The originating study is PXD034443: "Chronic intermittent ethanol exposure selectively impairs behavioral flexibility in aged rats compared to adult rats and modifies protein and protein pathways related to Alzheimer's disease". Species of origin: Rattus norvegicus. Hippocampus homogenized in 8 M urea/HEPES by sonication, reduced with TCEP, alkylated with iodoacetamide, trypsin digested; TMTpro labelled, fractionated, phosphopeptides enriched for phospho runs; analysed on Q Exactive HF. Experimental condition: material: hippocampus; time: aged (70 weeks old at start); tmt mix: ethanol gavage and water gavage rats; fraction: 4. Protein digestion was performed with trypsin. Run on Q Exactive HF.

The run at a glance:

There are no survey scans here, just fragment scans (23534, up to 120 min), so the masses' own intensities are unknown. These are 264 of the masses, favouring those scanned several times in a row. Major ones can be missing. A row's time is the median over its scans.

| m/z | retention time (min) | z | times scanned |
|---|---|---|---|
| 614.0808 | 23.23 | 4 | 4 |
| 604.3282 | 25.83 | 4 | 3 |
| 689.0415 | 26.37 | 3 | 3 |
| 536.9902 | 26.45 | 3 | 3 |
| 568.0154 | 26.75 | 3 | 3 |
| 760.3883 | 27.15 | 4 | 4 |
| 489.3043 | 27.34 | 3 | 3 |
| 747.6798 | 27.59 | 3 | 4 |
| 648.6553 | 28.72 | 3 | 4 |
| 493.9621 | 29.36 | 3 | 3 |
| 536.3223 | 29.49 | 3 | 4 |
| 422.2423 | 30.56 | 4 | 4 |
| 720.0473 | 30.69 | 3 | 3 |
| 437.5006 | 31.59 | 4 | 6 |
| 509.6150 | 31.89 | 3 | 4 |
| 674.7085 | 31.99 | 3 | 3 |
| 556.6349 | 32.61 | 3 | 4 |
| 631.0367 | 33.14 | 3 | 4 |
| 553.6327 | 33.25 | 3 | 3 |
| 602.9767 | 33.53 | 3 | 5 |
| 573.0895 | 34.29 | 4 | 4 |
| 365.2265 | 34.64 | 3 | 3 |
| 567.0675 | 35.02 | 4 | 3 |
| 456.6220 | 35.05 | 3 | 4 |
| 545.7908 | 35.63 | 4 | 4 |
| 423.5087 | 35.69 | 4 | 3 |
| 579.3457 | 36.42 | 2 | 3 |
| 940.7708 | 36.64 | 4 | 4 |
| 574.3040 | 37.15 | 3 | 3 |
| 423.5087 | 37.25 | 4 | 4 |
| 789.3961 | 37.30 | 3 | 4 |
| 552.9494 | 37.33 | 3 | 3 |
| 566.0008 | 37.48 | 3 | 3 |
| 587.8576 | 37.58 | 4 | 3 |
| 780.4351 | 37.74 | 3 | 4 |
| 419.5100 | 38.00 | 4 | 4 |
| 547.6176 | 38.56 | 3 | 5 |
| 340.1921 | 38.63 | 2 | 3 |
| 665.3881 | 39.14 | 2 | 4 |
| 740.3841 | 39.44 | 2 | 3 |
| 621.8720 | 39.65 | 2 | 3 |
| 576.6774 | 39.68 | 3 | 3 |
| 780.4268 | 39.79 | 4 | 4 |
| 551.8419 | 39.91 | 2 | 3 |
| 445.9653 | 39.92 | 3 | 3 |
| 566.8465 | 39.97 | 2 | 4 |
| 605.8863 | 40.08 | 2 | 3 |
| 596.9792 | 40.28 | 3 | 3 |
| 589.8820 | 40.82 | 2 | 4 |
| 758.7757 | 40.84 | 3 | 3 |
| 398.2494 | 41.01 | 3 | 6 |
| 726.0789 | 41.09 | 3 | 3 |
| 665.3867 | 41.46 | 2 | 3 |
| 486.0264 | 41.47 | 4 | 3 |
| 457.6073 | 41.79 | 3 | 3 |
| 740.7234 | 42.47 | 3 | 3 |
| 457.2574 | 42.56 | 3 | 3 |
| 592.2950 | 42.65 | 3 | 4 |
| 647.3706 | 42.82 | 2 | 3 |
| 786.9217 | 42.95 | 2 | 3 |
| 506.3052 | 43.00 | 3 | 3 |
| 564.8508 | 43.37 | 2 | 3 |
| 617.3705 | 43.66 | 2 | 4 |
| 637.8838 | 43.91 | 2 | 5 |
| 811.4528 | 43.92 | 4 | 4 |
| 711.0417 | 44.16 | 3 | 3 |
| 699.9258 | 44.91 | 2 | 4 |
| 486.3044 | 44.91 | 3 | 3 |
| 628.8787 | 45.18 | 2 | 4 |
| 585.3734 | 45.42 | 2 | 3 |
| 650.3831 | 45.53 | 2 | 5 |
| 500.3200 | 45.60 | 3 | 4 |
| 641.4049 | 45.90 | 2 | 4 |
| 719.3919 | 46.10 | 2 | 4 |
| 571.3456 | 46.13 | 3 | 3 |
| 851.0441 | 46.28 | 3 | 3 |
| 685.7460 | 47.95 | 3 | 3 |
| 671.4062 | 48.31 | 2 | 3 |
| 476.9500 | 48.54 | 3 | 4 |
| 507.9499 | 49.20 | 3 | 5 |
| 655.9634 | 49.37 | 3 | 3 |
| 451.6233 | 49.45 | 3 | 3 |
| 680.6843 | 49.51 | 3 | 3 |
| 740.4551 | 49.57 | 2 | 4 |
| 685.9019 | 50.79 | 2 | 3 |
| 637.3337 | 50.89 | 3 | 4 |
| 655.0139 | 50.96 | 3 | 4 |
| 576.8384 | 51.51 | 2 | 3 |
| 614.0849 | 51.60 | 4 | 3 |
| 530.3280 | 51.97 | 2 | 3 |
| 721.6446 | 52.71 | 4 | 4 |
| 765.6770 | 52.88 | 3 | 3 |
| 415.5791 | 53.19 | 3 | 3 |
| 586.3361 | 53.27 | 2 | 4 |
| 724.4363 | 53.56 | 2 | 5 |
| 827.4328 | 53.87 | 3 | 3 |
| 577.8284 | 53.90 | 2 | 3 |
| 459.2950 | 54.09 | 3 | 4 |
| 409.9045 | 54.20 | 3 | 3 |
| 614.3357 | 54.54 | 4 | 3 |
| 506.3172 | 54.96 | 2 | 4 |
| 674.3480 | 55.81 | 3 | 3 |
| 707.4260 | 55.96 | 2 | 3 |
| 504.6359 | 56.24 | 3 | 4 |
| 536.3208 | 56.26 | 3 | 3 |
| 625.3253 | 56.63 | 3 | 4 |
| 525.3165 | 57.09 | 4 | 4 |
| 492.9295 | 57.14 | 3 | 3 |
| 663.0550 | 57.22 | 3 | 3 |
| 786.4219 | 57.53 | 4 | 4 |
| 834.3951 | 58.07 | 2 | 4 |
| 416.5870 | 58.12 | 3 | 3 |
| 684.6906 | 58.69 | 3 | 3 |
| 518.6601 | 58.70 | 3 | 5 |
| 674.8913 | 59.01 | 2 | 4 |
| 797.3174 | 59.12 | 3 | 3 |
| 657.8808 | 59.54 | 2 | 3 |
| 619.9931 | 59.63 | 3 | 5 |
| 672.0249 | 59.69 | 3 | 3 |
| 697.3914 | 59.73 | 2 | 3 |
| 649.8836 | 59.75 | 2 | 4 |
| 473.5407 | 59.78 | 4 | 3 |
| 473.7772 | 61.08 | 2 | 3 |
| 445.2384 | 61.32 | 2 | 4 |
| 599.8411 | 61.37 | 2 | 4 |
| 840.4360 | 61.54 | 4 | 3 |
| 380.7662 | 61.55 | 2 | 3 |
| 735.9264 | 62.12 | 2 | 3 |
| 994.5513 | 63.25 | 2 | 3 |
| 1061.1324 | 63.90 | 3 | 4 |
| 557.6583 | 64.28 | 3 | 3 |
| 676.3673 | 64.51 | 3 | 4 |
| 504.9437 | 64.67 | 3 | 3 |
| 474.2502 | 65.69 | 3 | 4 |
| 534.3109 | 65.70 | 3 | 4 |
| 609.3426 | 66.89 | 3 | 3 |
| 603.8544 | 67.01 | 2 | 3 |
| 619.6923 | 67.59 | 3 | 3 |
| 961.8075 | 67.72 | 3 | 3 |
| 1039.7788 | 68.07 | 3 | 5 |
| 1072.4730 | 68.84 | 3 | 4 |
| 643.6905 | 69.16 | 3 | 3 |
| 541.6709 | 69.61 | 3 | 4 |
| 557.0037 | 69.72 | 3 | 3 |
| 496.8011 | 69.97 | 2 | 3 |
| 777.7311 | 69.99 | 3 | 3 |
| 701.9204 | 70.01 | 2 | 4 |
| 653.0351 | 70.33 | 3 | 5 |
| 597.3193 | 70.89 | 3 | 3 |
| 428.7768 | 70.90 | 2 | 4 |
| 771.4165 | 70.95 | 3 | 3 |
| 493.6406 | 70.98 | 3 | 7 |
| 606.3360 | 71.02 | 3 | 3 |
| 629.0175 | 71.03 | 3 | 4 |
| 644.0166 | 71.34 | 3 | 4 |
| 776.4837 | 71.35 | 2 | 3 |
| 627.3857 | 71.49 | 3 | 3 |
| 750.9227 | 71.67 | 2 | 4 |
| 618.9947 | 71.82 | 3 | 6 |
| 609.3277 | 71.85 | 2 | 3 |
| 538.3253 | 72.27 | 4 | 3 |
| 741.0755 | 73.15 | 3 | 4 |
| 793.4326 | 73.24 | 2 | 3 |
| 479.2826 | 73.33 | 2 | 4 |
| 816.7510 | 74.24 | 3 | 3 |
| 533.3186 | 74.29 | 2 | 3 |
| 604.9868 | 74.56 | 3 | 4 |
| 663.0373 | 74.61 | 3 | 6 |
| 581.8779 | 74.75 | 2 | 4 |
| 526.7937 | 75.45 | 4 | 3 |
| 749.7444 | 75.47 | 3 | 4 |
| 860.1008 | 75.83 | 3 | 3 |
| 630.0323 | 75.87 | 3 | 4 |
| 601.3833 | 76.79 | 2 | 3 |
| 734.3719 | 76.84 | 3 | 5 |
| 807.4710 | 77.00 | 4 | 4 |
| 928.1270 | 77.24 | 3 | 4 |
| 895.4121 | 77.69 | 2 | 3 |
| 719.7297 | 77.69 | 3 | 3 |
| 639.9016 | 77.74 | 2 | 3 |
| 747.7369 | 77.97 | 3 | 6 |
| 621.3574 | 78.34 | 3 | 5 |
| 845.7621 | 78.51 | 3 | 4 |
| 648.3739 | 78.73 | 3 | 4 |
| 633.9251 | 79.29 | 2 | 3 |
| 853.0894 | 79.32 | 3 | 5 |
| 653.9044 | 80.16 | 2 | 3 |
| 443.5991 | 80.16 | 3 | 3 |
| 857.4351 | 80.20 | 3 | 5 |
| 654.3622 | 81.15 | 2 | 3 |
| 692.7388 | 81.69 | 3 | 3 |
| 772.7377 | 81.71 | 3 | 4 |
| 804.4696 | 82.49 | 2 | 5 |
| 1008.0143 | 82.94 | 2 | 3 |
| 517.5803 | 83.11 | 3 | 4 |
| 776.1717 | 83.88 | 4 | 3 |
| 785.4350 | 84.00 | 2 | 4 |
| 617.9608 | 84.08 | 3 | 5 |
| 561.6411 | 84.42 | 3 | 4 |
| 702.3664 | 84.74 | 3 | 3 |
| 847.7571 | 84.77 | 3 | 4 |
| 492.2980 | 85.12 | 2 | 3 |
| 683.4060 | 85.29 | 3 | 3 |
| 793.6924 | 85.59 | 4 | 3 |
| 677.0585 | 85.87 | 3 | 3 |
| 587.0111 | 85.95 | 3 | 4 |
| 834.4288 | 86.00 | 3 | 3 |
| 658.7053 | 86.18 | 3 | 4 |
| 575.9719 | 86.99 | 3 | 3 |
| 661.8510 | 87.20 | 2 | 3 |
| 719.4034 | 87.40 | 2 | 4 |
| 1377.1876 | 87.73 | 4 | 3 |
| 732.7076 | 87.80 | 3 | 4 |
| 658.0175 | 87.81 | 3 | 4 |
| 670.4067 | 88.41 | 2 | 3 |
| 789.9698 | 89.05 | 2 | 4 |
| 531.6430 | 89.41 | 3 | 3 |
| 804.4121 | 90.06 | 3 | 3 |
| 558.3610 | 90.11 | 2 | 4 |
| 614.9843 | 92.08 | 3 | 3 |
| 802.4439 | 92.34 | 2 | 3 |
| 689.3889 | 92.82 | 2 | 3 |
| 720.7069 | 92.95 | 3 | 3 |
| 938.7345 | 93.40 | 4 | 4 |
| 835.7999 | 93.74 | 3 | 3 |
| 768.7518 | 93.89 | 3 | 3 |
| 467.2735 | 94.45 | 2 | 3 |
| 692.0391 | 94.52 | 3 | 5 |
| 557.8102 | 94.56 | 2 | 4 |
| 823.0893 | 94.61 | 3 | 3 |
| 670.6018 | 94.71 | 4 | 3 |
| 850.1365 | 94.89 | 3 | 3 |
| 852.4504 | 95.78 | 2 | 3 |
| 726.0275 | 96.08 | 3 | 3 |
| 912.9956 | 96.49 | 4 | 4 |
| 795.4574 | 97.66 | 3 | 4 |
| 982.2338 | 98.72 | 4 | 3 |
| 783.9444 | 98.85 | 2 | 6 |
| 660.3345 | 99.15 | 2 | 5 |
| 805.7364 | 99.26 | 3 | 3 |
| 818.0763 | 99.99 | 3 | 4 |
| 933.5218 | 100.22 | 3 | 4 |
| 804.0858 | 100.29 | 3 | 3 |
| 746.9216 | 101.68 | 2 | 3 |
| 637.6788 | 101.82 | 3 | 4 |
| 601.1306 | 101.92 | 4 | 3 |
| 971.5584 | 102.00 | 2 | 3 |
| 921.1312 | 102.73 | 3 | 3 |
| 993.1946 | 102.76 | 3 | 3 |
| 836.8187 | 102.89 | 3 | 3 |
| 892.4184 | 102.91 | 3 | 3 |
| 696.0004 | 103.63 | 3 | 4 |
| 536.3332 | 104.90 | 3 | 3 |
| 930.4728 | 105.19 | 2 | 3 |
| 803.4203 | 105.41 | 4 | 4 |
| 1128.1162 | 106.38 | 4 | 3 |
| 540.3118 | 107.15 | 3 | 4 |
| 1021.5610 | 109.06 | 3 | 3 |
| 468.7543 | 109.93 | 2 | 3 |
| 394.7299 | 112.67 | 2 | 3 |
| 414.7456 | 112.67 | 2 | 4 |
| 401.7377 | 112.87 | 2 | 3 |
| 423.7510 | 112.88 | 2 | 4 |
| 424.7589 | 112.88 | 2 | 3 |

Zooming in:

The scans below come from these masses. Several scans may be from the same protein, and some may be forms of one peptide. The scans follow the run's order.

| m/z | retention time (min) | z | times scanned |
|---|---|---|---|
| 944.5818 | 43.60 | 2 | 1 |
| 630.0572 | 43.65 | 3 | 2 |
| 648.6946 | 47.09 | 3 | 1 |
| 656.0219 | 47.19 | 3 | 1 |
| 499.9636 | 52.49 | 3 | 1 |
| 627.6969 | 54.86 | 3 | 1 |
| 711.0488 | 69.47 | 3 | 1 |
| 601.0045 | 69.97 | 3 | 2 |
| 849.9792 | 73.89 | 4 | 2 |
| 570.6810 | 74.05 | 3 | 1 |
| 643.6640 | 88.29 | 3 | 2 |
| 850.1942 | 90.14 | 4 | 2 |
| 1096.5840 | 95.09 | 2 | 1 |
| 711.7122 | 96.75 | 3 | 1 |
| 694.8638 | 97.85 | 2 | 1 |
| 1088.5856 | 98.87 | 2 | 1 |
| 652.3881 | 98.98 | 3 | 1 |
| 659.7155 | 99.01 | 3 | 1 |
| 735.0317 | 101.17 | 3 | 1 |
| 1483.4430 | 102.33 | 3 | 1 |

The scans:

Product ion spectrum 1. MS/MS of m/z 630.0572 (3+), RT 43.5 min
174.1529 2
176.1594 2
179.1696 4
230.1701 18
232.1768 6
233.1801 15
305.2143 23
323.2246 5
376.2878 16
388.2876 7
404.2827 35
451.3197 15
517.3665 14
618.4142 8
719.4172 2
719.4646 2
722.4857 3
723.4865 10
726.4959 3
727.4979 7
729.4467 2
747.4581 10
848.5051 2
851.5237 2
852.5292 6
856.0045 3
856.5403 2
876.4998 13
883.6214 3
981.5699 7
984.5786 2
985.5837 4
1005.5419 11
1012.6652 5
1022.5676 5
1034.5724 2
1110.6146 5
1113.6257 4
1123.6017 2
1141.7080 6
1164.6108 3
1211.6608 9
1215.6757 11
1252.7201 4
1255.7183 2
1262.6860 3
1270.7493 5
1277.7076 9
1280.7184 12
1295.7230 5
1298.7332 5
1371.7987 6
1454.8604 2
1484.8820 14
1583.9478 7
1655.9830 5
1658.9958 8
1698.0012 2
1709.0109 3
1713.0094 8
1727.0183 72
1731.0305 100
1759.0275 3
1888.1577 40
Matched peaks: 451.3197 y1 +K(+304.21), 883.6214 y2 +K(+304.21), 1012.6652 y3 +E, 1141.7080 y4 +E, 1270.7493 y5 +E, 1371.7987 y6 +T, 1484.8820 y7 +L, 404.2827 b1 +(+304.21)-V, 517.3665 b2 +L, 618.4142 b3 +T, 747.4581 b4 +E, 876.4998 b5 +E, 1005.5419 b6 +E, 729.4467 b4-18, 376.2878 a1, 719.4646 a4, 848.5051 a5, 1888.1577 prec, 305.2143 intact tag
Candidates:
1. (+304.21)-VLTEEEK(+304.21)K(+304.21)	near certain

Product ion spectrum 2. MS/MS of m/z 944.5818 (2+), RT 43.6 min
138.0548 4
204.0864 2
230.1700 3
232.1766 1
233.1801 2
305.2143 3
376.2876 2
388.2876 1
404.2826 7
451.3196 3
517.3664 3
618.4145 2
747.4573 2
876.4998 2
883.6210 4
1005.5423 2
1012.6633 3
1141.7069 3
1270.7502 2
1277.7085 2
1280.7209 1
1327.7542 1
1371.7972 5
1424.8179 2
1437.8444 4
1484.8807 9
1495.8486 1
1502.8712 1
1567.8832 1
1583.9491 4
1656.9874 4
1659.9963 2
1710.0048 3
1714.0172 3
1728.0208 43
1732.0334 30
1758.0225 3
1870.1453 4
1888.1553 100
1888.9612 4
Same neutral mass as scan 1, in a different charge state and at about the same time. Shared peaks include that scan's b6, y1, y2, y3, y4, y5, y6 and y7.
Matched peaks: 451.3196 y1 +K(+304.21), 883.6210 y2 +K(+304.21), 1012.6633 y3 +E, 1141.7069 y4 +E, 1270.7502 y5 +E, 1371.7972 y6 +T, 1484.8807 y7 +L, 404.2826 b1 +(+304.21)-V, 517.3664 b2 +L, 618.4145 b3 +T, 747.4573 b4 +E, 876.4998 b5 +E, 1005.5423 b6 +E, 1437.8444 b7 +K(+304.21), 376.2876 a1, 1888.1553 prec, 305.2143 intact tag
Candidates:
1. (+304.21)-VLTEEEK(+304.21)K(+304.21)	near certain

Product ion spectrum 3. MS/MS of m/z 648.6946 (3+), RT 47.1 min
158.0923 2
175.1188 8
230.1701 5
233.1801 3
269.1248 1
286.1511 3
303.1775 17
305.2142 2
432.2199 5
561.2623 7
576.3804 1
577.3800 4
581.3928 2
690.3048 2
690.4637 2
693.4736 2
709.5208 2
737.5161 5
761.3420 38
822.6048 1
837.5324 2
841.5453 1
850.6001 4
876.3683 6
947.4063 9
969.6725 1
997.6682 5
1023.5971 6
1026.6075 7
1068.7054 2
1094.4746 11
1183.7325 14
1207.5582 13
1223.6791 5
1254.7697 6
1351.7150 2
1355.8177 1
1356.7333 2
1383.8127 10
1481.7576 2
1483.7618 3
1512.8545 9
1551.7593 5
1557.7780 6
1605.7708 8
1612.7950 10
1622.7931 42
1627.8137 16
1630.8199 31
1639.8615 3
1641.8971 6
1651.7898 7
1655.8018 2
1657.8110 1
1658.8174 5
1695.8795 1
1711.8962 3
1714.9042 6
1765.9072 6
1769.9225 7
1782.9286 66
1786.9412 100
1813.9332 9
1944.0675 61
Matched peaks: 175.1188 y1 +R, 303.1775 y2 +Q, 432.2199 y3 +E, 561.2623 y4 +E, 690.3048 y5 +E, 761.3420 y6 +A, 876.3683 y7 +D, 947.4063 y8 +A, 1094.4746 y9 +F, 1207.5582 y10 +L, 737.5161 b1 +(+304.21)-K(+304.21), 850.6001 b2 +L, 997.6682 b3 +F, 1068.7054 b4 +A, 1183.7325 b5 +D, 1254.7697 b6 +A, 1383.8127 b7 +E, 1512.8545 b8 +E, 1641.8971 b9 +E, 158.0923 y1-17, 286.1511 y2-17, 709.5208 a1, 822.6048 a2, 969.6725 a3, 1355.8177 a7, 1944.0675 prec, 305.2142 intact tag
Candidates:
1. (+304.21)-K(+304.21)LFADAEEEQR	near certain

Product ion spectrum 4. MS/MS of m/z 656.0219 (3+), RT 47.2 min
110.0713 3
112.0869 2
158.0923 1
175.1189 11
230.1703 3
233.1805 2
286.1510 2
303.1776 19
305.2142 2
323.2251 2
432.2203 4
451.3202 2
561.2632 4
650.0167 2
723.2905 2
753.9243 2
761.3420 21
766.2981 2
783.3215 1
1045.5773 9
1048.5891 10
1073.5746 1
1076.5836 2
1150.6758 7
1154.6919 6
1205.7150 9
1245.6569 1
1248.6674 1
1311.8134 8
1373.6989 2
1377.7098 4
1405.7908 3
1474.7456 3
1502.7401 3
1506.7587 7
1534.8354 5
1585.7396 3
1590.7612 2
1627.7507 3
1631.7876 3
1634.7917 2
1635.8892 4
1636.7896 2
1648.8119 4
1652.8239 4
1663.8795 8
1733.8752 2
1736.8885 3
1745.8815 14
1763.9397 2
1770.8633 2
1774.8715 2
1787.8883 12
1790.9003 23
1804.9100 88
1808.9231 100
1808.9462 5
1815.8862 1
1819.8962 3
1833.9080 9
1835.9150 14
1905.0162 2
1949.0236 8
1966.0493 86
Compared with scan 3, the neutral mass is about 21.98 Da heavier. Shared peaks include that scan's y1, y2, y3, y4 and y6. Shifted by that mass: scan 3's b5 to 1205.7150, b7 to 1405.7908, b8 to 1534.8354, b9 to 1663.8795.
Matched peaks: 175.1189 y1 +R, 303.1776 y2 +Q, 432.2203 y3 +E, 561.2632 y4 +E, 761.3420 y6 +AE, 1205.7150 b5, 1405.7908 b7 +AE, 1534.8354 b8 +E, 1663.8795 b9 +E, 158.0923 y1-17, 286.1510 y2-17, 1635.8892 a9, 650.0167 prec-18(3+), 1966.0493 prec, 112.0869 Imm-R-17, 305.2142 intact tag
Candidates:
1. (+304.21)-K(+304.21)LFADAEEEQR, carrying a sodium ion in place of a proton (+21.982 Da) at an undetermined site	very likely

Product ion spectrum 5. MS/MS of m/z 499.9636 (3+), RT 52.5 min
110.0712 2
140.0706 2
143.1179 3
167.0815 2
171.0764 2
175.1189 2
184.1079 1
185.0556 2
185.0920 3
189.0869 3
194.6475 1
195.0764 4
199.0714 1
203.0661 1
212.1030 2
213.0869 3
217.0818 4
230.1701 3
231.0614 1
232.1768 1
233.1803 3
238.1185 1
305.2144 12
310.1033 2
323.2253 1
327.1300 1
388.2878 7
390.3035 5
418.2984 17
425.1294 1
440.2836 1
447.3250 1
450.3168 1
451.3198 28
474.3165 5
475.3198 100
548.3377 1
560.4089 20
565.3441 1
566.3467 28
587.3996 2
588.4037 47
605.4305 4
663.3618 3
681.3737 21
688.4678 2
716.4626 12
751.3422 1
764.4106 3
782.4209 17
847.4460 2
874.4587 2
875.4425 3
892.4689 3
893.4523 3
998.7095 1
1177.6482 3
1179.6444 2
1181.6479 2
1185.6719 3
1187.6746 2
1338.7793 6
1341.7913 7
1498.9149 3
Matched peaks: 451.3198 y1 +K(+304.21), 566.3467 y2 +D, 681.3737 y3 +D, 782.4209 y4 +T, 418.2984 b1 +(+304.21)-L, 475.3198 b2 +G, 588.4037 b3 +I, 716.4626 b4 +Q, 548.3377 y2-18, 663.3618 y3-18, 764.4106 y4-18, 892.4689 y5-18, 893.4523 y5-17, 390.3035 a1, 447.3250 a2, 560.4089 a3, 688.4678 a4, 189.0869 internal-TD-28, 199.0714 internal-TD-18, 203.0661 internal-DD-28, 217.0818 internal-TD, 231.0614 internal-DD, 305.2144 intact tag
Candidates:
1. (+304.21)-LGIQTDDK(+304.21)	near certain

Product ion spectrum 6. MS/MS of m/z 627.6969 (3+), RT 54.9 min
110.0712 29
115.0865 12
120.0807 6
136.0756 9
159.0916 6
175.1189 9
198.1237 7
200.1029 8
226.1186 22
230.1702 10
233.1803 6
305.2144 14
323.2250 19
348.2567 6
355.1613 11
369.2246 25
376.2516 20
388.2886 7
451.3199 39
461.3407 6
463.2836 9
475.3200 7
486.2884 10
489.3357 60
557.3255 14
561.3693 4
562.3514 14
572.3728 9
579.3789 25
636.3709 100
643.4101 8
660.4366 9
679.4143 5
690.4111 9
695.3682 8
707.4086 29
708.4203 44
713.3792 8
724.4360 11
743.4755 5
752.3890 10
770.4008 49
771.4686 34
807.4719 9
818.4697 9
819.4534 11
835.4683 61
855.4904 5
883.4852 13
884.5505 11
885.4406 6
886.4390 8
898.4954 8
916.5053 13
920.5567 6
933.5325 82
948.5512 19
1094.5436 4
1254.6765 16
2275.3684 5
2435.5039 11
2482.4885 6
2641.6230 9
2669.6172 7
Matched peaks: 451.3199 y1 +K(+304.21), 579.3789 y2 +Q, 708.4203 y3 +E, 933.5325 y5 +PQ, 376.2516 b1 +(+304.21)-A, 489.3357 b2 +I, 636.3709 b3 +M(+15.99), 707.4086 b4 +A, 835.4683 b5 +Q, 948.5512 b6 +L, 561.3693 y2-18, 562.3514 y2-17, 690.4111 y3-18, 818.4697 y4-18, 819.4534 y4-17, 916.5053 y5-17, 572.3728 b3-64, 643.4101 b4-64, 771.4686 b5-64, 884.5505 b6-64, 348.2567 a1, 461.3407 a2, 679.4143 a4, 807.4719 a5, 920.5567 a6, 198.1237 internal-PQ-28, 200.1029 internal-AQ, 226.1186 internal-PQ, 355.1613 internal-PQE, 305.2144 intact tag
Candidates:
1. (+304.21)-AIM(+15.99)AQLPQEQK(+304.21)	near certain

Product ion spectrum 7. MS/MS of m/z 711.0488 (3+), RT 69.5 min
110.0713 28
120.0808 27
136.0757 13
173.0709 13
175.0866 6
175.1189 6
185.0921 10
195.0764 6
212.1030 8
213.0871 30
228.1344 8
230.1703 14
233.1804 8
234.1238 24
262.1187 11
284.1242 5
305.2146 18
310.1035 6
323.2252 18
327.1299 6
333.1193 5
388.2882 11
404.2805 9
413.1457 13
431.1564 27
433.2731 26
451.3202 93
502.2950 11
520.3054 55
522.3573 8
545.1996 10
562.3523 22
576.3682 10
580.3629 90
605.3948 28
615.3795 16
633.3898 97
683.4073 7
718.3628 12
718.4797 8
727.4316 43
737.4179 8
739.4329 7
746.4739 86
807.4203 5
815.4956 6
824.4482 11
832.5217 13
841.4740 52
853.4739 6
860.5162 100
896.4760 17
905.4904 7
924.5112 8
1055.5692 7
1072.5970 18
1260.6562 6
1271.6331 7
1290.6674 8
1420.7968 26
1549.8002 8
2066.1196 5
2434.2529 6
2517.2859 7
Matched peaks: 451.3202 y1 +K(+304.21), 580.3629 y2 +E, 727.4316 y3 +F, 841.4740 y4 +N, 1271.6331 y7 +PDW(+31.99), 433.2731 b1 +(+304.21)-Q, 520.3054 b2 +S, 633.3898 b3 +I, 746.4739 b4 +I, 860.5162 b5 +N, 1072.5970 b7 +PD, 1290.6674 b8 +W(+31.99), 562.3523 y2-18, 824.4482 y4-17, 502.2950 b2-18, 615.3795 b3-18, 1055.5692 b7-17, 605.3948 a3, 718.4797 a4, 832.5217 a5, 185.0921 internal-PD-28, 212.1030 internal-NP, 213.0871 internal-PD, 228.1344 internal-IN, 234.1238 internal-NF-28, 262.1187 internal-NF, 327.1299 internal-NPD, 333.1193 internal-W(+31.99)N, 431.1564 internal-PDW(+31.99), 545.1996 internal-NPDW(+31.99), 120.0808 Imm-F, 305.2146 intact tag
Candidates:
1. (+304.21)-QSIINPDW(+31.99)NFEK(+304.21)	very likely

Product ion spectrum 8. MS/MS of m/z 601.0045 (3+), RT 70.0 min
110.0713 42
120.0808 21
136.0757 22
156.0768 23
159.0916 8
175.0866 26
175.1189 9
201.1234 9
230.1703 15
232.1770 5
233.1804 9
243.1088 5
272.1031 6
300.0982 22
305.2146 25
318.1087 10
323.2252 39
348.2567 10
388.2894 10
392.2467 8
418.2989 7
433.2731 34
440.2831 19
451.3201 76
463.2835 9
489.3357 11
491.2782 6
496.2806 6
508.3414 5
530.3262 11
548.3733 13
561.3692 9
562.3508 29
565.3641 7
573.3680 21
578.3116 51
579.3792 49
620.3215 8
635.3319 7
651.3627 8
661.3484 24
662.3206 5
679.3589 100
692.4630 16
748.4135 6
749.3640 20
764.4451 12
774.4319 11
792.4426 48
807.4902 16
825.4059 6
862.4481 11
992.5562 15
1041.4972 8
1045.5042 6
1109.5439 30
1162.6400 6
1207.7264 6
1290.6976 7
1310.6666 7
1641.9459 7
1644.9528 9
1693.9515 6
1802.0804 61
Matched peaks: nothing assigned
Candidates: no reliable match

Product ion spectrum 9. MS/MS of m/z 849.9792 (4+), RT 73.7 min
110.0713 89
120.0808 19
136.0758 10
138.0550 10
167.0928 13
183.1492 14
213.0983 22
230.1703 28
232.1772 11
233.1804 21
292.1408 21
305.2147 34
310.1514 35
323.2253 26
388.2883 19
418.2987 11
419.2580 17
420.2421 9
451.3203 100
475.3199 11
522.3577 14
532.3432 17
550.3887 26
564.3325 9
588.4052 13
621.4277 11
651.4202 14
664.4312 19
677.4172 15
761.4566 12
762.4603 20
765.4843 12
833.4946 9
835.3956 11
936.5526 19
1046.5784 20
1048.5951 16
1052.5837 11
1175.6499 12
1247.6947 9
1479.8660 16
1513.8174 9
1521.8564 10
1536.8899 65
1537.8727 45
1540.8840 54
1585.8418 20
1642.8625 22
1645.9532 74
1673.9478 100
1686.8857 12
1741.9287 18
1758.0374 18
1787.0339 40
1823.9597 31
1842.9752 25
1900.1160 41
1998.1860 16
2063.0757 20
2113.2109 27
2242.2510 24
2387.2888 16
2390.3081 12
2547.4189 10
Relative to scan 5, the neutral mass is about 1899.02 Da heavier. The peaks in common include scan 5's b1, b2, b3 and y1.
Matched peaks: 451.3203 y1 +K(+304.21), 550.3887 y2 +V, 664.4312 y3 +N, 765.4843 y4 +T, 418.2987 b1 +(+304.21)-L, 475.3199 b2 +G, 588.4052 b3 +I, 1479.8660 b8, 1536.8899 b9 +G, 1673.9478 b10 +H, 1787.0339 b11 +I, 1900.1160 b12 +L, 2390.3081 b16, 1048.5951 b14-18(2+), 1645.9532 a10, 110.0713 Imm-H, 120.0808 Imm-F, 305.2147 intact tag
Candidates:
1. (+304.21)-LGIQTDDK(+304.21)GHILVDEFQNTNVK(+304.21)	near certain

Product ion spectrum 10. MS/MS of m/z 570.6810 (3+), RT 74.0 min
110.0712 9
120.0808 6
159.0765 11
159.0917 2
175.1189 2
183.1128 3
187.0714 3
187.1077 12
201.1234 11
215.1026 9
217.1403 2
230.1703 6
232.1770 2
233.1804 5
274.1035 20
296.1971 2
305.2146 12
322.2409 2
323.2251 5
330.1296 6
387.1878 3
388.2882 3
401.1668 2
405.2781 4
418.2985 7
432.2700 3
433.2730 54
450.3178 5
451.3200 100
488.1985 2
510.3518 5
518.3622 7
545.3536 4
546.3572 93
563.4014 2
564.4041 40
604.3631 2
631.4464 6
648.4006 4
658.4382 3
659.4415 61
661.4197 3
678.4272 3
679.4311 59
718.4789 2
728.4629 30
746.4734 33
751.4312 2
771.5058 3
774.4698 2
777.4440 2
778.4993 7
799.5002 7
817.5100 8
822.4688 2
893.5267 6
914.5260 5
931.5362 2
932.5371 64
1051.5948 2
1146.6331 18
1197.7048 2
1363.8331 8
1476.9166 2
Matched peaks: 451.3200 y1 +K(+304.21), 564.4041 y2 +I, 679.4311 y3 +D, 778.4993 y4 +V, 893.5267 y5 +D, 1051.5948 y7 +SA, 433.2730 b1 +(+304.21)-Q, 546.3572 b2 +L, 659.4415 b3 +L, 746.4734 b4 +S, 817.5100 b5 +A, 932.5371 b6 +D, 1146.6331 b8 +VD, 661.4197 y3-18, 728.4629 b4-18, 799.5002 b5-18, 914.5260 b6-18, 405.2781 a1, 518.3622 a2, 631.4464 a3, 718.4789 a4, 159.0765 internal-SA, 183.1128 internal-LS-18, 187.0714 internal-AD, 187.1077 internal-DV-28, 201.1234 internal-LS, 215.1026 internal-DV, 274.1035 internal-SAD, 330.1296 internal-DVD, 387.1878 internal-LSAD, 401.1668 internal-ADVD, 305.2146 intact tag
Candidates:
1. (+304.21)-QLLSADVDIK(+304.21)	near certain

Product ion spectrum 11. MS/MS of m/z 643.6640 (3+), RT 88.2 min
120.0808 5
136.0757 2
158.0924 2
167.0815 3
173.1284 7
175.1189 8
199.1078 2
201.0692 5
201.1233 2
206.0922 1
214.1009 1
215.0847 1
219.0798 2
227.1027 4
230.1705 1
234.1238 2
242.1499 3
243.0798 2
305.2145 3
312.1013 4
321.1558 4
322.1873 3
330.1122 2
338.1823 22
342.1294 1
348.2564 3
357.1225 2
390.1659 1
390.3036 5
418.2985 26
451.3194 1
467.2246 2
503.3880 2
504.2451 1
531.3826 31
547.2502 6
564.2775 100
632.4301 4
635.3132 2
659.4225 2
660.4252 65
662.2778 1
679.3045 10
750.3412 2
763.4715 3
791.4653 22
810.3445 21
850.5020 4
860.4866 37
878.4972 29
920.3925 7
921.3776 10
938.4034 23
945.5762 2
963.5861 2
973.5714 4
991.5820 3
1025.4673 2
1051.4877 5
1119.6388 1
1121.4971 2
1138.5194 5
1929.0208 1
Matched peaks: 175.1189 y1 +R, 338.1823 y2 +Y, 467.2246 y3 +E, 564.2775 y4 +P, 679.3045 y5 +D, 810.3445 y6 +M, 938.4034 y7 +Q, 1051.4877 y8 +L, 1138.5194 y9 +S, 418.2985 b1 +(+304.21)-L, 531.3826 b2 +I, 660.4252 b3 +E, 791.4653 b4 +M, 878.4972 b5 +S, 991.5820 b6 +L, 1119.6388 b7 +Q, 158.0924 y1-17, 321.1558 y2-17, 547.2502 y4-17, 662.2778 y5-17, 920.3925 y7-18, 921.3776 y7-17, 1121.4971 y9-17, 860.4866 b5-18, 973.5714 b6-18, 390.3036 a1, 503.3880 a2, 632.4301 a3, 763.4715 a4, 850.5020 a5, 963.5861 a6, 173.1284 internal-SL-28, 199.1078 internal-PE-28, 201.0692 internal-MS-18, 201.1233 internal-SL, 219.0798 internal-MS, 227.1027 internal-PE, 242.1499 internal-LQ, 342.1294 internal-DPE, 390.1659 internal-PEY, 136.0757 Imm-Y, 305.2145 intact tag
Candidates:
1. (+304.21)-LIEMSLQMDPEYR	near certain

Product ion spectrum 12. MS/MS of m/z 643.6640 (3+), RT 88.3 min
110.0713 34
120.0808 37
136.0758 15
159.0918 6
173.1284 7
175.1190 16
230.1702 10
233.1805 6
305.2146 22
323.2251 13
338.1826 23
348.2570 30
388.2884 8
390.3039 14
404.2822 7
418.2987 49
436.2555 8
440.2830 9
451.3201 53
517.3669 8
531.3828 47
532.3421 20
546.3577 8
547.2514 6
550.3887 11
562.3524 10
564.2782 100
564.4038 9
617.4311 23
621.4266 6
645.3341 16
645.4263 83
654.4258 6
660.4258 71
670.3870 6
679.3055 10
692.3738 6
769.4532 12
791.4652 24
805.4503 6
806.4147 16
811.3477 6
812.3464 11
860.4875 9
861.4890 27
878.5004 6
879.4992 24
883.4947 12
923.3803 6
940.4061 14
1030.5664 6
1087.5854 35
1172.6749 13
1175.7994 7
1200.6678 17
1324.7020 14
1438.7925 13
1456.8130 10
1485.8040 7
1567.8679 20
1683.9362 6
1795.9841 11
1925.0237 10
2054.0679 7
The same precursor as scan 11 and at about the same time. Shared peaks include scan 11's b2, b3, b4, b5, y1, y2, y4 and y5.
Matched peaks: 175.1190 y1 +R, 338.1826 y2 +Y, 564.2782 y4 +PE, 679.3055 y5 +D, 418.2987 b1 +(+304.21)-L, 531.3828 b2 +I, 660.4258 b3 +E, 791.4652 b4 +M, 878.5004 b5 +S, 547.2514 y4-17, 860.4875 b5-18, 390.3039 a1, 136.0758 Imm-Y, 305.2146 intact tag
Candidates:
1. (+304.21)-LIEMSLQMDPEYR	near certain

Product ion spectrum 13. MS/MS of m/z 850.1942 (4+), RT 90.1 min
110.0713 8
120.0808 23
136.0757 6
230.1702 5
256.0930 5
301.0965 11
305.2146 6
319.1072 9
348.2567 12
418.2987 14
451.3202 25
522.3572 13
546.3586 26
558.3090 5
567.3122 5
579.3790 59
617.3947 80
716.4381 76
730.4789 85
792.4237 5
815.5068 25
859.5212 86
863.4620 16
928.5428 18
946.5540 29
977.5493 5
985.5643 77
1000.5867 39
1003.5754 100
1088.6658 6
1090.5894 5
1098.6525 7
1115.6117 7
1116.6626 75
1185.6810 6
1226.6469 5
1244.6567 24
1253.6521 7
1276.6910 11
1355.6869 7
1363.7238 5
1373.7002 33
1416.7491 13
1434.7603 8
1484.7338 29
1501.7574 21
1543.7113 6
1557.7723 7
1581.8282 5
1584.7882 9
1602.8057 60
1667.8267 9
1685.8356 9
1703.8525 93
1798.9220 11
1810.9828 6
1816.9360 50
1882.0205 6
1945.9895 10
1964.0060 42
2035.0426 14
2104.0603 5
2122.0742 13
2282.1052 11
Matched peaks: 451.3202 y1 +K(+304.21), 522.3572 y2 +A, 579.3790 y3 +G, 716.4381 y4 +H, 815.5068 y5 +V, 1000.5867 y7 +GQ, 1115.6117 y8 +D, 558.3090 y8(2+), 1244.6567 y9 +E, 1373.7002 y10 +E, 1501.7574 y11 +Q, 1602.8057 y12 +T, 1703.8525 y13 +T, 1816.9360 y14 +L, 1964.0060 y15 +F, 2035.0426 y16 +A, 2122.0742 y17 +S, 2282.1052 y18 +C(+57.02), 418.2987 b1 +(+304.21)-L, 546.3586 b2 +Q, 617.3947 b3 +A, 730.4789 b4 +L, 859.5212 b5 +E, 946.5540 b6 +S, 1003.5754 b7 +G, 1116.6626 b8 +L, 1276.6910 b9 +C(+57.02), 1363.7238 b10 +S, 1434.7603 b11 +A, 1581.8282 b12 +F, 1226.6469 y9-18, 1355.6869 y10-18, 1484.7338 y11-17, 1584.7882 y12-18, 1685.8356 y13-18, 1798.9220 y14-18, 1945.9895 y15-18, 2104.0603 y17-18, 928.5428 b6-18, 985.5643 b7-18, 1098.6525 b8-18, 1416.7491 b11-18, 1088.6658 a8, 301.0965 internal-C(+57.02)SA-18, 319.1072 internal-C(+57.02)SA, 110.0713 Imm-H, 120.0808 Imm-F, 305.2146 intact tag
Candidates:
1. (+304.21)-LQALESGLC(+57.02)SAFLTTQEEDGQVHGAK(+304.21)	near certain

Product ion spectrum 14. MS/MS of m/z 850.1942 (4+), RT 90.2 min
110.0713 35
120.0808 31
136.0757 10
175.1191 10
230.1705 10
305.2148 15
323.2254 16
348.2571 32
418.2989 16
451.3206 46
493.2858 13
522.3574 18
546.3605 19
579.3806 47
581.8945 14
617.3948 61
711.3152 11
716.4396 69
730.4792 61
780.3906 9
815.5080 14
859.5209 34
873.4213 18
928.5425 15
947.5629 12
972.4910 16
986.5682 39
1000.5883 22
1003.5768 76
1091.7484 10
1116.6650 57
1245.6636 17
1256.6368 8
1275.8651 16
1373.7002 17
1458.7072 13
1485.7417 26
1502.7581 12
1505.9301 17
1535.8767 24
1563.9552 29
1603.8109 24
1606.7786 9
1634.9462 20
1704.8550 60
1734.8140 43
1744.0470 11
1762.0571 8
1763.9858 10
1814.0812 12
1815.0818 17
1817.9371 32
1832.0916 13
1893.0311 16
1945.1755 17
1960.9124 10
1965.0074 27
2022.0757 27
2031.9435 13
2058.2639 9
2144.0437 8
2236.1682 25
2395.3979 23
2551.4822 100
Same precursor as scan 13 and at about the same time. Shared peaks include that scan's b8, y1, y2, y3, y4, y5, y7 and y10.
Matched peaks: 451.3206 y1 +K(+304.21), 522.3574 y2 +A, 579.3806 y3 +G, 716.4396 y4 +H, 815.5080 y5 +V, 1000.5883 y7 +GQ, 1373.7002 y10 +EED, 418.2989 b1 +(+304.21)-L, 546.3605 b2 +Q, 617.3948 b3 +A, 730.4792 b4 +L, 859.5209 b5 +E, 1003.5768 b7 +SG, 1116.6650 b8 +L, 928.5425 b6-18, 110.0713 Imm-H, 120.0808 Imm-F, 305.2148 intact tag
Candidates:
1. (+304.21)-LQALESGLC(+57.02)SAFLTTQEEDGQVHGAK(+304.21)	near certain

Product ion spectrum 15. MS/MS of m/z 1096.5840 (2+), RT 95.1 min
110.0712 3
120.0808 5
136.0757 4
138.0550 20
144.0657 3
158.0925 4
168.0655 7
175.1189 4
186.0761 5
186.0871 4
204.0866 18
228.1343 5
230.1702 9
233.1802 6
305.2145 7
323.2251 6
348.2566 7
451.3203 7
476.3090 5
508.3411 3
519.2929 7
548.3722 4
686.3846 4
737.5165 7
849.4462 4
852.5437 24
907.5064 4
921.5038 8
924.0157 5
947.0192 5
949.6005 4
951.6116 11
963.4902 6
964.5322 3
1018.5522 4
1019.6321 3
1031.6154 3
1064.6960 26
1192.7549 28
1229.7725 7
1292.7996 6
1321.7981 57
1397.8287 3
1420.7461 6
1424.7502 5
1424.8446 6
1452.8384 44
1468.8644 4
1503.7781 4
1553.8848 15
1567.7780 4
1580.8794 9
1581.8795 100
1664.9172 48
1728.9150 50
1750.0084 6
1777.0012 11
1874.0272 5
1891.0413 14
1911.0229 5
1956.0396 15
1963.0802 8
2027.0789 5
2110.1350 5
Matched peaks: 737.5165 b1 +(+304.21)-K(+304.21), 852.5437 b2 +D, 951.6116 b3 +V, 1064.6960 b4 +L, 1192.7549 b5 +Q, 1321.7981 b6 +E, 1452.8384 b7 +M, 1581.8795 b8 +E, 1728.9150 b9 +M(+15.99), 921.5038 b10(2+) +L, 1956.0396 b11 +N, 2027.0789 b12 +A, 1664.9172 b9-64, 1963.0802 b12-64, 1424.8446 a7, 1553.8848 a8, 158.0925 internal-NA-28, 186.0871 internal-NA, 228.1343 internal-LN, 120.0808 Imm-F, 305.2145 intact tag
Candidates:
1. (+304.21)-K(+304.21)DVLQEMEM(+15.99)LNAF	near certain

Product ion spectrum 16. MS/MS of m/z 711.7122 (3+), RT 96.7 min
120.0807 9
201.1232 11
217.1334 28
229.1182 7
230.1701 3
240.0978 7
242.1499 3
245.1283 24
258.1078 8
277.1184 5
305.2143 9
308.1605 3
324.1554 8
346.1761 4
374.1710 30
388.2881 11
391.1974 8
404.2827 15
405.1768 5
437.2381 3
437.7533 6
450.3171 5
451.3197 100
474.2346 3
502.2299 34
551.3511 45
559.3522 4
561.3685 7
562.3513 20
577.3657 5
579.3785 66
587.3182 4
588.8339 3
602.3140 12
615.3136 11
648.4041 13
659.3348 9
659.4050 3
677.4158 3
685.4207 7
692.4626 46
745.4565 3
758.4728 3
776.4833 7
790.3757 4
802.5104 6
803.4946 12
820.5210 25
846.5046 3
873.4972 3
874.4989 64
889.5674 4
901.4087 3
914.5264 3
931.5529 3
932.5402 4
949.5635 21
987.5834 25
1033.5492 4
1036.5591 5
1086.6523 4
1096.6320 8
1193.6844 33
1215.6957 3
Matched peaks: 451.3197 y1 +K(+304.21), 602.3140 y2 +C(+47.98), 659.3348 y3 +G, 790.3757 y4 +M, 404.2827 b1 +(+304.21)-V, 551.3511 b2 +F, 648.4041 b3 +P, 745.4565 b4 +P, 874.4989 b5 +E, 987.5834 b6 +I, 1086.6523 b7 +V, 1215.6957 b8 +E, 901.4087 y5-17, 846.5046 a5, 324.1554 internal-PPE, 437.2381 internal-PPEI, 120.0807 Imm-F, 305.2143 intact tag
Candidates:
1. (+304.21)-VFPPEIVEQMGC(+47.98)K(+304.21)	very likely

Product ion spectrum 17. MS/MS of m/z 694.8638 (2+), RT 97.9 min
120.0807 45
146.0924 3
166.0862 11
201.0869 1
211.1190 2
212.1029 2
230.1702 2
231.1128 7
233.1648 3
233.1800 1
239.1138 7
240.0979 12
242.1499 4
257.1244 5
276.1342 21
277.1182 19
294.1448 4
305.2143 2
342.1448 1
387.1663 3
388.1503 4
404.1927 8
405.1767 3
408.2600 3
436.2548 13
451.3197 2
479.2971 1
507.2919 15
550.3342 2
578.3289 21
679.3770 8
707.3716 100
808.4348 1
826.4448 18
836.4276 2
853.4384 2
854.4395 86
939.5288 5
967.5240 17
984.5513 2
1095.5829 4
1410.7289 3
Matched peaks: 166.0862 y1 +F, 294.1448 y2 +Q, 436.2548 b1 +(+304.21)-M, 507.2919 b2 +A, 578.3289 b3 +A, 707.3716 b4 +E, 854.4395 b5 +F, 967.5240 b6 +I, 1095.5829 b7 +Q, 276.1342 y2-18, 277.1182 y2-17, 404.1927 y3-18, 405.1767 y3-17, 836.4276 b5-18, 408.2600 a1, 479.2971 a2, 550.3342 a3, 679.3770 a4, 826.4448 a5, 939.5288 a6, 201.0869 internal-AE, 242.1499 internal-IQ, 257.1244 internal-QQ, 120.0807 Imm-F, 305.2143 intact tag
Candidates:
1. (+304.21)-MAAEFIQQF	near certain

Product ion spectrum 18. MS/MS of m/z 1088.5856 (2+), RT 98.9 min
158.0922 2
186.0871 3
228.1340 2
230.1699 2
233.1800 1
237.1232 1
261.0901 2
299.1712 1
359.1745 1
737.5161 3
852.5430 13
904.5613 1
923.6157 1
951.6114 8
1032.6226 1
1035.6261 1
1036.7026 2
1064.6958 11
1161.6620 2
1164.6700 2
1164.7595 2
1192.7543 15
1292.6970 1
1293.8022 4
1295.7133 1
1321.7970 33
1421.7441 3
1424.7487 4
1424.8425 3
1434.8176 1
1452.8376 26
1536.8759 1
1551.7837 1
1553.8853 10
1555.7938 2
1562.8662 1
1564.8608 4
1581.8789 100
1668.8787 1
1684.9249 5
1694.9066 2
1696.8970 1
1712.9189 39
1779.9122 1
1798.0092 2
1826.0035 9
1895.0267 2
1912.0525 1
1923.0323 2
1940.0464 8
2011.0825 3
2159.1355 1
Relative to scan 15, this peptide measures about 16.00 Da lighter. The peaks in common include scan 15's b1, b2, b3, b4, b5, b6, b7 and b8. Moved by the same mass: that scan's b9 to 1712.9189, b11 to 1940.0464, b12 to 2011.0825.
Matched peaks: 237.1232 y2 +AF, 737.5161 b1 +(+304.21)-K(+304.21), 852.5430 b2 +D, 951.6114 b3 +V, 1064.6958 b4 +L, 1192.7543 b5 +Q, 1321.7970 b6 +E, 1452.8376 b7 +M, 1581.8789 b8 +E, 1712.9189 b9 +M, 1826.0035 b10 +L, 1940.0464 b11 +N, 2011.0825 b12 +A, 1434.8176 b7-18, 1564.8608 b8-17, 1694.9066 b9-18, 1923.0323 b11-17, 923.6157 a3, 1036.7026 a4, 1164.7595 a5, 1293.8022 a6, 1424.8425 a7, 1553.8853 a8, 1684.9249 a9, 1798.0092 a10, 1912.0525 a11, 158.0922 internal-NA-28, 186.0871 internal-NA, 228.1340 internal-LN, 261.0901 internal-EM, 299.1712 internal-LNA, 359.1745 internal-MLN
Candidates:
1. (+304.21)-K(+304.21)DVLQEMEMLNAF	near certain

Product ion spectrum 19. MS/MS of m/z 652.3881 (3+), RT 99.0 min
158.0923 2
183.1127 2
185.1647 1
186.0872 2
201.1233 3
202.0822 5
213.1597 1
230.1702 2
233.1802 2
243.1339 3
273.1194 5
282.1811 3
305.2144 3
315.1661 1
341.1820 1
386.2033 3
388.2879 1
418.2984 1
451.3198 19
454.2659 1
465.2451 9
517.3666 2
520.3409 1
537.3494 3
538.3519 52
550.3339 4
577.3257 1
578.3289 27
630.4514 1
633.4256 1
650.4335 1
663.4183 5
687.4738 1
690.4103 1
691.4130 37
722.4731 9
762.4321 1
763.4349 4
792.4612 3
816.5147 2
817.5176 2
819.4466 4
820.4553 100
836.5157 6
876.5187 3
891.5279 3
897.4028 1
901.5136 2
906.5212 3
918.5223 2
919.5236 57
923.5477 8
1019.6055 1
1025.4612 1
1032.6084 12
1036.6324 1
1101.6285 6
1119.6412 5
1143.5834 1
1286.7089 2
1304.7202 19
Matched peaks: 451.3198 y1 +K(+304.21), 538.3519 y2 +S, 722.4731 y4 +AL, 836.5157 y5 +N, 923.5477 y6 +S, 1036.6324 y7 +L, 465.2451 b1 +(+304.21)-C(+57.02), 578.3289 b2 +I, 691.4130 b3 +I, 820.4553 b4 +E, 919.5236 b5 +V, 1032.6084 b6 +L, 1119.6412 b7 +S, 1304.7202 b9 +NA, 520.3409 y2-18, 633.4256 y3-18, 906.5212 y6-17, 1019.6055 y7-17, 901.5136 b5-18, 1101.6285 b7-18, 1286.7089 b9-18, 550.3339 a2, 663.4183 a3, 792.4612 a4, 891.5279 a5, 158.0923 internal-NA-28, 183.1127 internal-LS-18, 185.1647 internal-VL-28, 186.0872 internal-NA, 201.1233 internal-LS, 202.0822 internal-SN, 213.1597 internal-VL, 243.1339 internal-IE, 273.1194 internal-SNA, 315.1661 internal-LSN, 386.2033 internal-LSNA, 305.2144 intact tag
Candidates:
1. (+304.21)-C(+57.02)IIEVLSNALSK(+304.21)	near certain

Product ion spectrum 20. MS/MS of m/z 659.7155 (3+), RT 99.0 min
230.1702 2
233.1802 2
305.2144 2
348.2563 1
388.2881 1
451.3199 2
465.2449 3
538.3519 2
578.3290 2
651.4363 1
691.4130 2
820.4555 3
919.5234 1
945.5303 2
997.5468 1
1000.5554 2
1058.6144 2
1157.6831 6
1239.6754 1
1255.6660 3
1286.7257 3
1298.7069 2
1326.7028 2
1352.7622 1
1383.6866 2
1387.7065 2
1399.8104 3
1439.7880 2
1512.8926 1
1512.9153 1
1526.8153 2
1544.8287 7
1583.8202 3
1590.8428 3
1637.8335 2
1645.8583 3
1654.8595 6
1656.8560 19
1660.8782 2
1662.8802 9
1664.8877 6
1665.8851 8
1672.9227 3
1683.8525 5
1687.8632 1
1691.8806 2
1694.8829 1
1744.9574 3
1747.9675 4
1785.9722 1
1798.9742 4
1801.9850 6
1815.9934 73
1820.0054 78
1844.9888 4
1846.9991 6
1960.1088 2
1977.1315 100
Matched peaks: nothing assigned
Candidates: no confident match

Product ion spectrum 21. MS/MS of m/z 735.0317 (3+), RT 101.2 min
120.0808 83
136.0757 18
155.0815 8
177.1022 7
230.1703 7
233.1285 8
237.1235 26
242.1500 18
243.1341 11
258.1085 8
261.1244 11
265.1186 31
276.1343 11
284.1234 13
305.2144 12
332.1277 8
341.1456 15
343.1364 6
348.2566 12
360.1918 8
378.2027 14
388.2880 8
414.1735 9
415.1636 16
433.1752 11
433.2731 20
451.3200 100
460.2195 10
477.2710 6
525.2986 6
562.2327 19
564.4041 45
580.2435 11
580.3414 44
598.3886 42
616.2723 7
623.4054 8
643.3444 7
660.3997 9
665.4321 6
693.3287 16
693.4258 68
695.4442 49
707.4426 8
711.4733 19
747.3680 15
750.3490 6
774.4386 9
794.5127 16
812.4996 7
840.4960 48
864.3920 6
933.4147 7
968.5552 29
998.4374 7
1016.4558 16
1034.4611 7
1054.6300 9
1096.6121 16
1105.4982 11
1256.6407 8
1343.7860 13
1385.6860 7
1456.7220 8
Matched peaks: 747.3680 y7, 433.2731 b1 +(+304.21)-Q, 580.3414 b2 +F, 693.4258 b3 +L, 840.4960 b4 +F, 968.5552 b5 +Q, 1096.6121 b6 +Q, 1256.6407 b7 +C(+57.02), 1385.6860 b8 +E, 1456.7220 b9 +A, 242.1500 y2-18, 243.1341 y2-17, 665.4321 a3, 812.4996 a4, 284.1234 internal-PGE, 341.1456 internal-PGEG, 616.2723 internal-PGEGFQ, 120.0808 Imm-F, 305.2144 intact tag
Candidates:
1. (+304.21)-QFLFQQC(+57.02)EAPGEGFQL	near certain

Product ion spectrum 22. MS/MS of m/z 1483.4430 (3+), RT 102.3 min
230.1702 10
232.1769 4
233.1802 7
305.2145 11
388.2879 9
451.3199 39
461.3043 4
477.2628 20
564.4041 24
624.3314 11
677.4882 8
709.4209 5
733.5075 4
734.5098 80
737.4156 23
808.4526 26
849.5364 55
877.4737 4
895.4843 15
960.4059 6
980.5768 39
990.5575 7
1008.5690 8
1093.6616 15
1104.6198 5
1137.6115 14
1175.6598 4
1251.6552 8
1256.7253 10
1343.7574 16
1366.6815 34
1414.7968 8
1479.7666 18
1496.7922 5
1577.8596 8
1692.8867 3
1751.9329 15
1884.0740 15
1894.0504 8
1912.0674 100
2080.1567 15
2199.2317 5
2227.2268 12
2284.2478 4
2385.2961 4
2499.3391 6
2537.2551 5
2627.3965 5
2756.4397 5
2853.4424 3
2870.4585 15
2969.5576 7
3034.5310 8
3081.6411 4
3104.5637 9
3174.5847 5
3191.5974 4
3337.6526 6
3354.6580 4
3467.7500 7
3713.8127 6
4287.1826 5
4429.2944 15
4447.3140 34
Matched peaks: 451.3199 y1 +K(+304.21), 564.4041 y2 +I, 677.4882 y3 +I, 734.5098 y4 +G, 849.5364 y5 +N(+0.98), 980.5768 y6 +M, 1093.6616 y7 +I, 1256.7253 y8 +Y, 1343.7574 y9 +S, 1414.7968 y10 +A, 1577.8596 y11 +Y, 1692.8867 y12 +D, 2537.2551 y20, 2969.5576 y21 +K(+304.21), 477.2628 b2 +(+304.21)-GD, 624.3314 b3 +F, 737.4156 b4 +L, 808.4526 b5 +A, 895.4843 b6 +S, 1008.5690 b7 +L, 1137.6115 b8 +E, 1251.6552 b9 +N, 1366.6815 b10 +D, 1479.7666 b11 +I, 1912.0674 b12 +K(+304.21), 2080.1567 b14 +PA, 2227.2268 b15 +F, 2284.2478 b16 +G, 2385.2961 b17 +T, 2499.3391 b18 +N, 2627.3965 b19 +Q, 2756.4397 b20 +E, 3034.5310 b22 +DY, 877.4737 b6-18, 990.5575 b7-18, 1894.0504 b12-18, 2853.4424 b21-18, 3174.5847 b24-18, 3337.6526 b25-18, 709.4209 a4, 1884.0740 a12, 2199.2317 a15, 305.2145 intact tag
Candidates:
1. (+304.21)-GDFLASLENDIK(+304.21)PAFGTNQEDYASYIMN(+0.98)GIIK(+304.21)	near certain

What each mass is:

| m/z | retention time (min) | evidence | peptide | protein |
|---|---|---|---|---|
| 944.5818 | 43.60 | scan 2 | (+304.21)-VLTEEEK(+304.21)K(+304.21) | Chgb |
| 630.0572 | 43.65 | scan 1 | (+304.21)-VLTEEEK(+304.21)K(+304.21) | Chgb |
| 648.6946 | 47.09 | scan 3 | (+304.21)-K(+304.21)LFADAEEEQR | Nsf |
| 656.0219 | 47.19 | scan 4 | (+304.21)-K(+304.21)LFADAEEEQR with a sodium ion in place of a proton (+21.982 Da) (unlocalised) | Nsf |
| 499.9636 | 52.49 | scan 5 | (+304.21)-LGIQTDDK(+304.21) | Gsr |
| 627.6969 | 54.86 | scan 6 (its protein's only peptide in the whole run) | (+304.21)-AIM(+15.99)AQLPQEQK(+304.21) | Ctnna1 (rests on one peptide) |
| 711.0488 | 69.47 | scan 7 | (+304.21)-QSIINPDW(+31.99)NFEK(+304.21) | Nsf |
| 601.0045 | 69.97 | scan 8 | unassigned | - |
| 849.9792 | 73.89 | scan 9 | (+304.21)-LGIQTDDK(+304.21)GHILVDEFQNTNVK(+304.21) | Gsr |
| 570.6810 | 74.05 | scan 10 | (+304.21)-QLLSADVDIK(+304.21) | Nsf |
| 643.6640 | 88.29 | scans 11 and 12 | (+304.21)-LIEMSLQMDPEYR | Nsf |
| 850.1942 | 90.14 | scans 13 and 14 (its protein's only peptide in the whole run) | (+304.21)-LQALESGLC(+57.02)SAFLTTQEEDGQVHGAK(+304.21) | Fam13c (rests on one peptide) |
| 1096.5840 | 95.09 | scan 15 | (+304.21)-K(+304.21)DVLQEMEM(+15.99)LNAF | Nsf |
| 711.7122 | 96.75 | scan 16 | (+304.21)-VFPPEIVEQMGC(+47.98)K(+304.21) | Nsf |
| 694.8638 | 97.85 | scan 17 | (+304.21)-MAAEFIQQF | Nsf |
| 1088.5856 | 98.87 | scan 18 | (+304.21)-K(+304.21)DVLQEMEMLNAF | Nsf |
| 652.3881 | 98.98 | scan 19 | (+304.21)-C(+57.02)IIEVLSNALSK(+304.21) | Chgb |
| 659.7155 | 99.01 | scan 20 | unassigned | - |
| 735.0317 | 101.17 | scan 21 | (+304.21)-QFLFQQC(+57.02)EAPGEGFQL | Kpna5 |
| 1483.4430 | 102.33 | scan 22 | (+304.21)-GDFLASLENDIK(+304.21)PAFGTNQEDYASYIMN(+0.98)GIIK(+304.21) | Nsf |

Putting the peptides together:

- Scans 1, 2 and 19: 2 peptides of Secretogranin-1 (Chgb, O35314). These scans cover residues 36-47 and 645-652 of its 675 residues.
- Scans 3, 4, 7, 10, 11, 12, 15, 16, 17, 18 and 22: 8 peptides of Vesicle-fusing ATPase (Nsf, Q9QUL6). These scans cover residues 117-125, 206-217, 239-251, 304-314, 418-427, 478-509, 649-661 and 713-725 of its 744 residues.
- Scans 5 and 9: 2 peptides of Glutathione reductase (Gsr, P70619). These scans cover residues 249-270 of its 424 residues.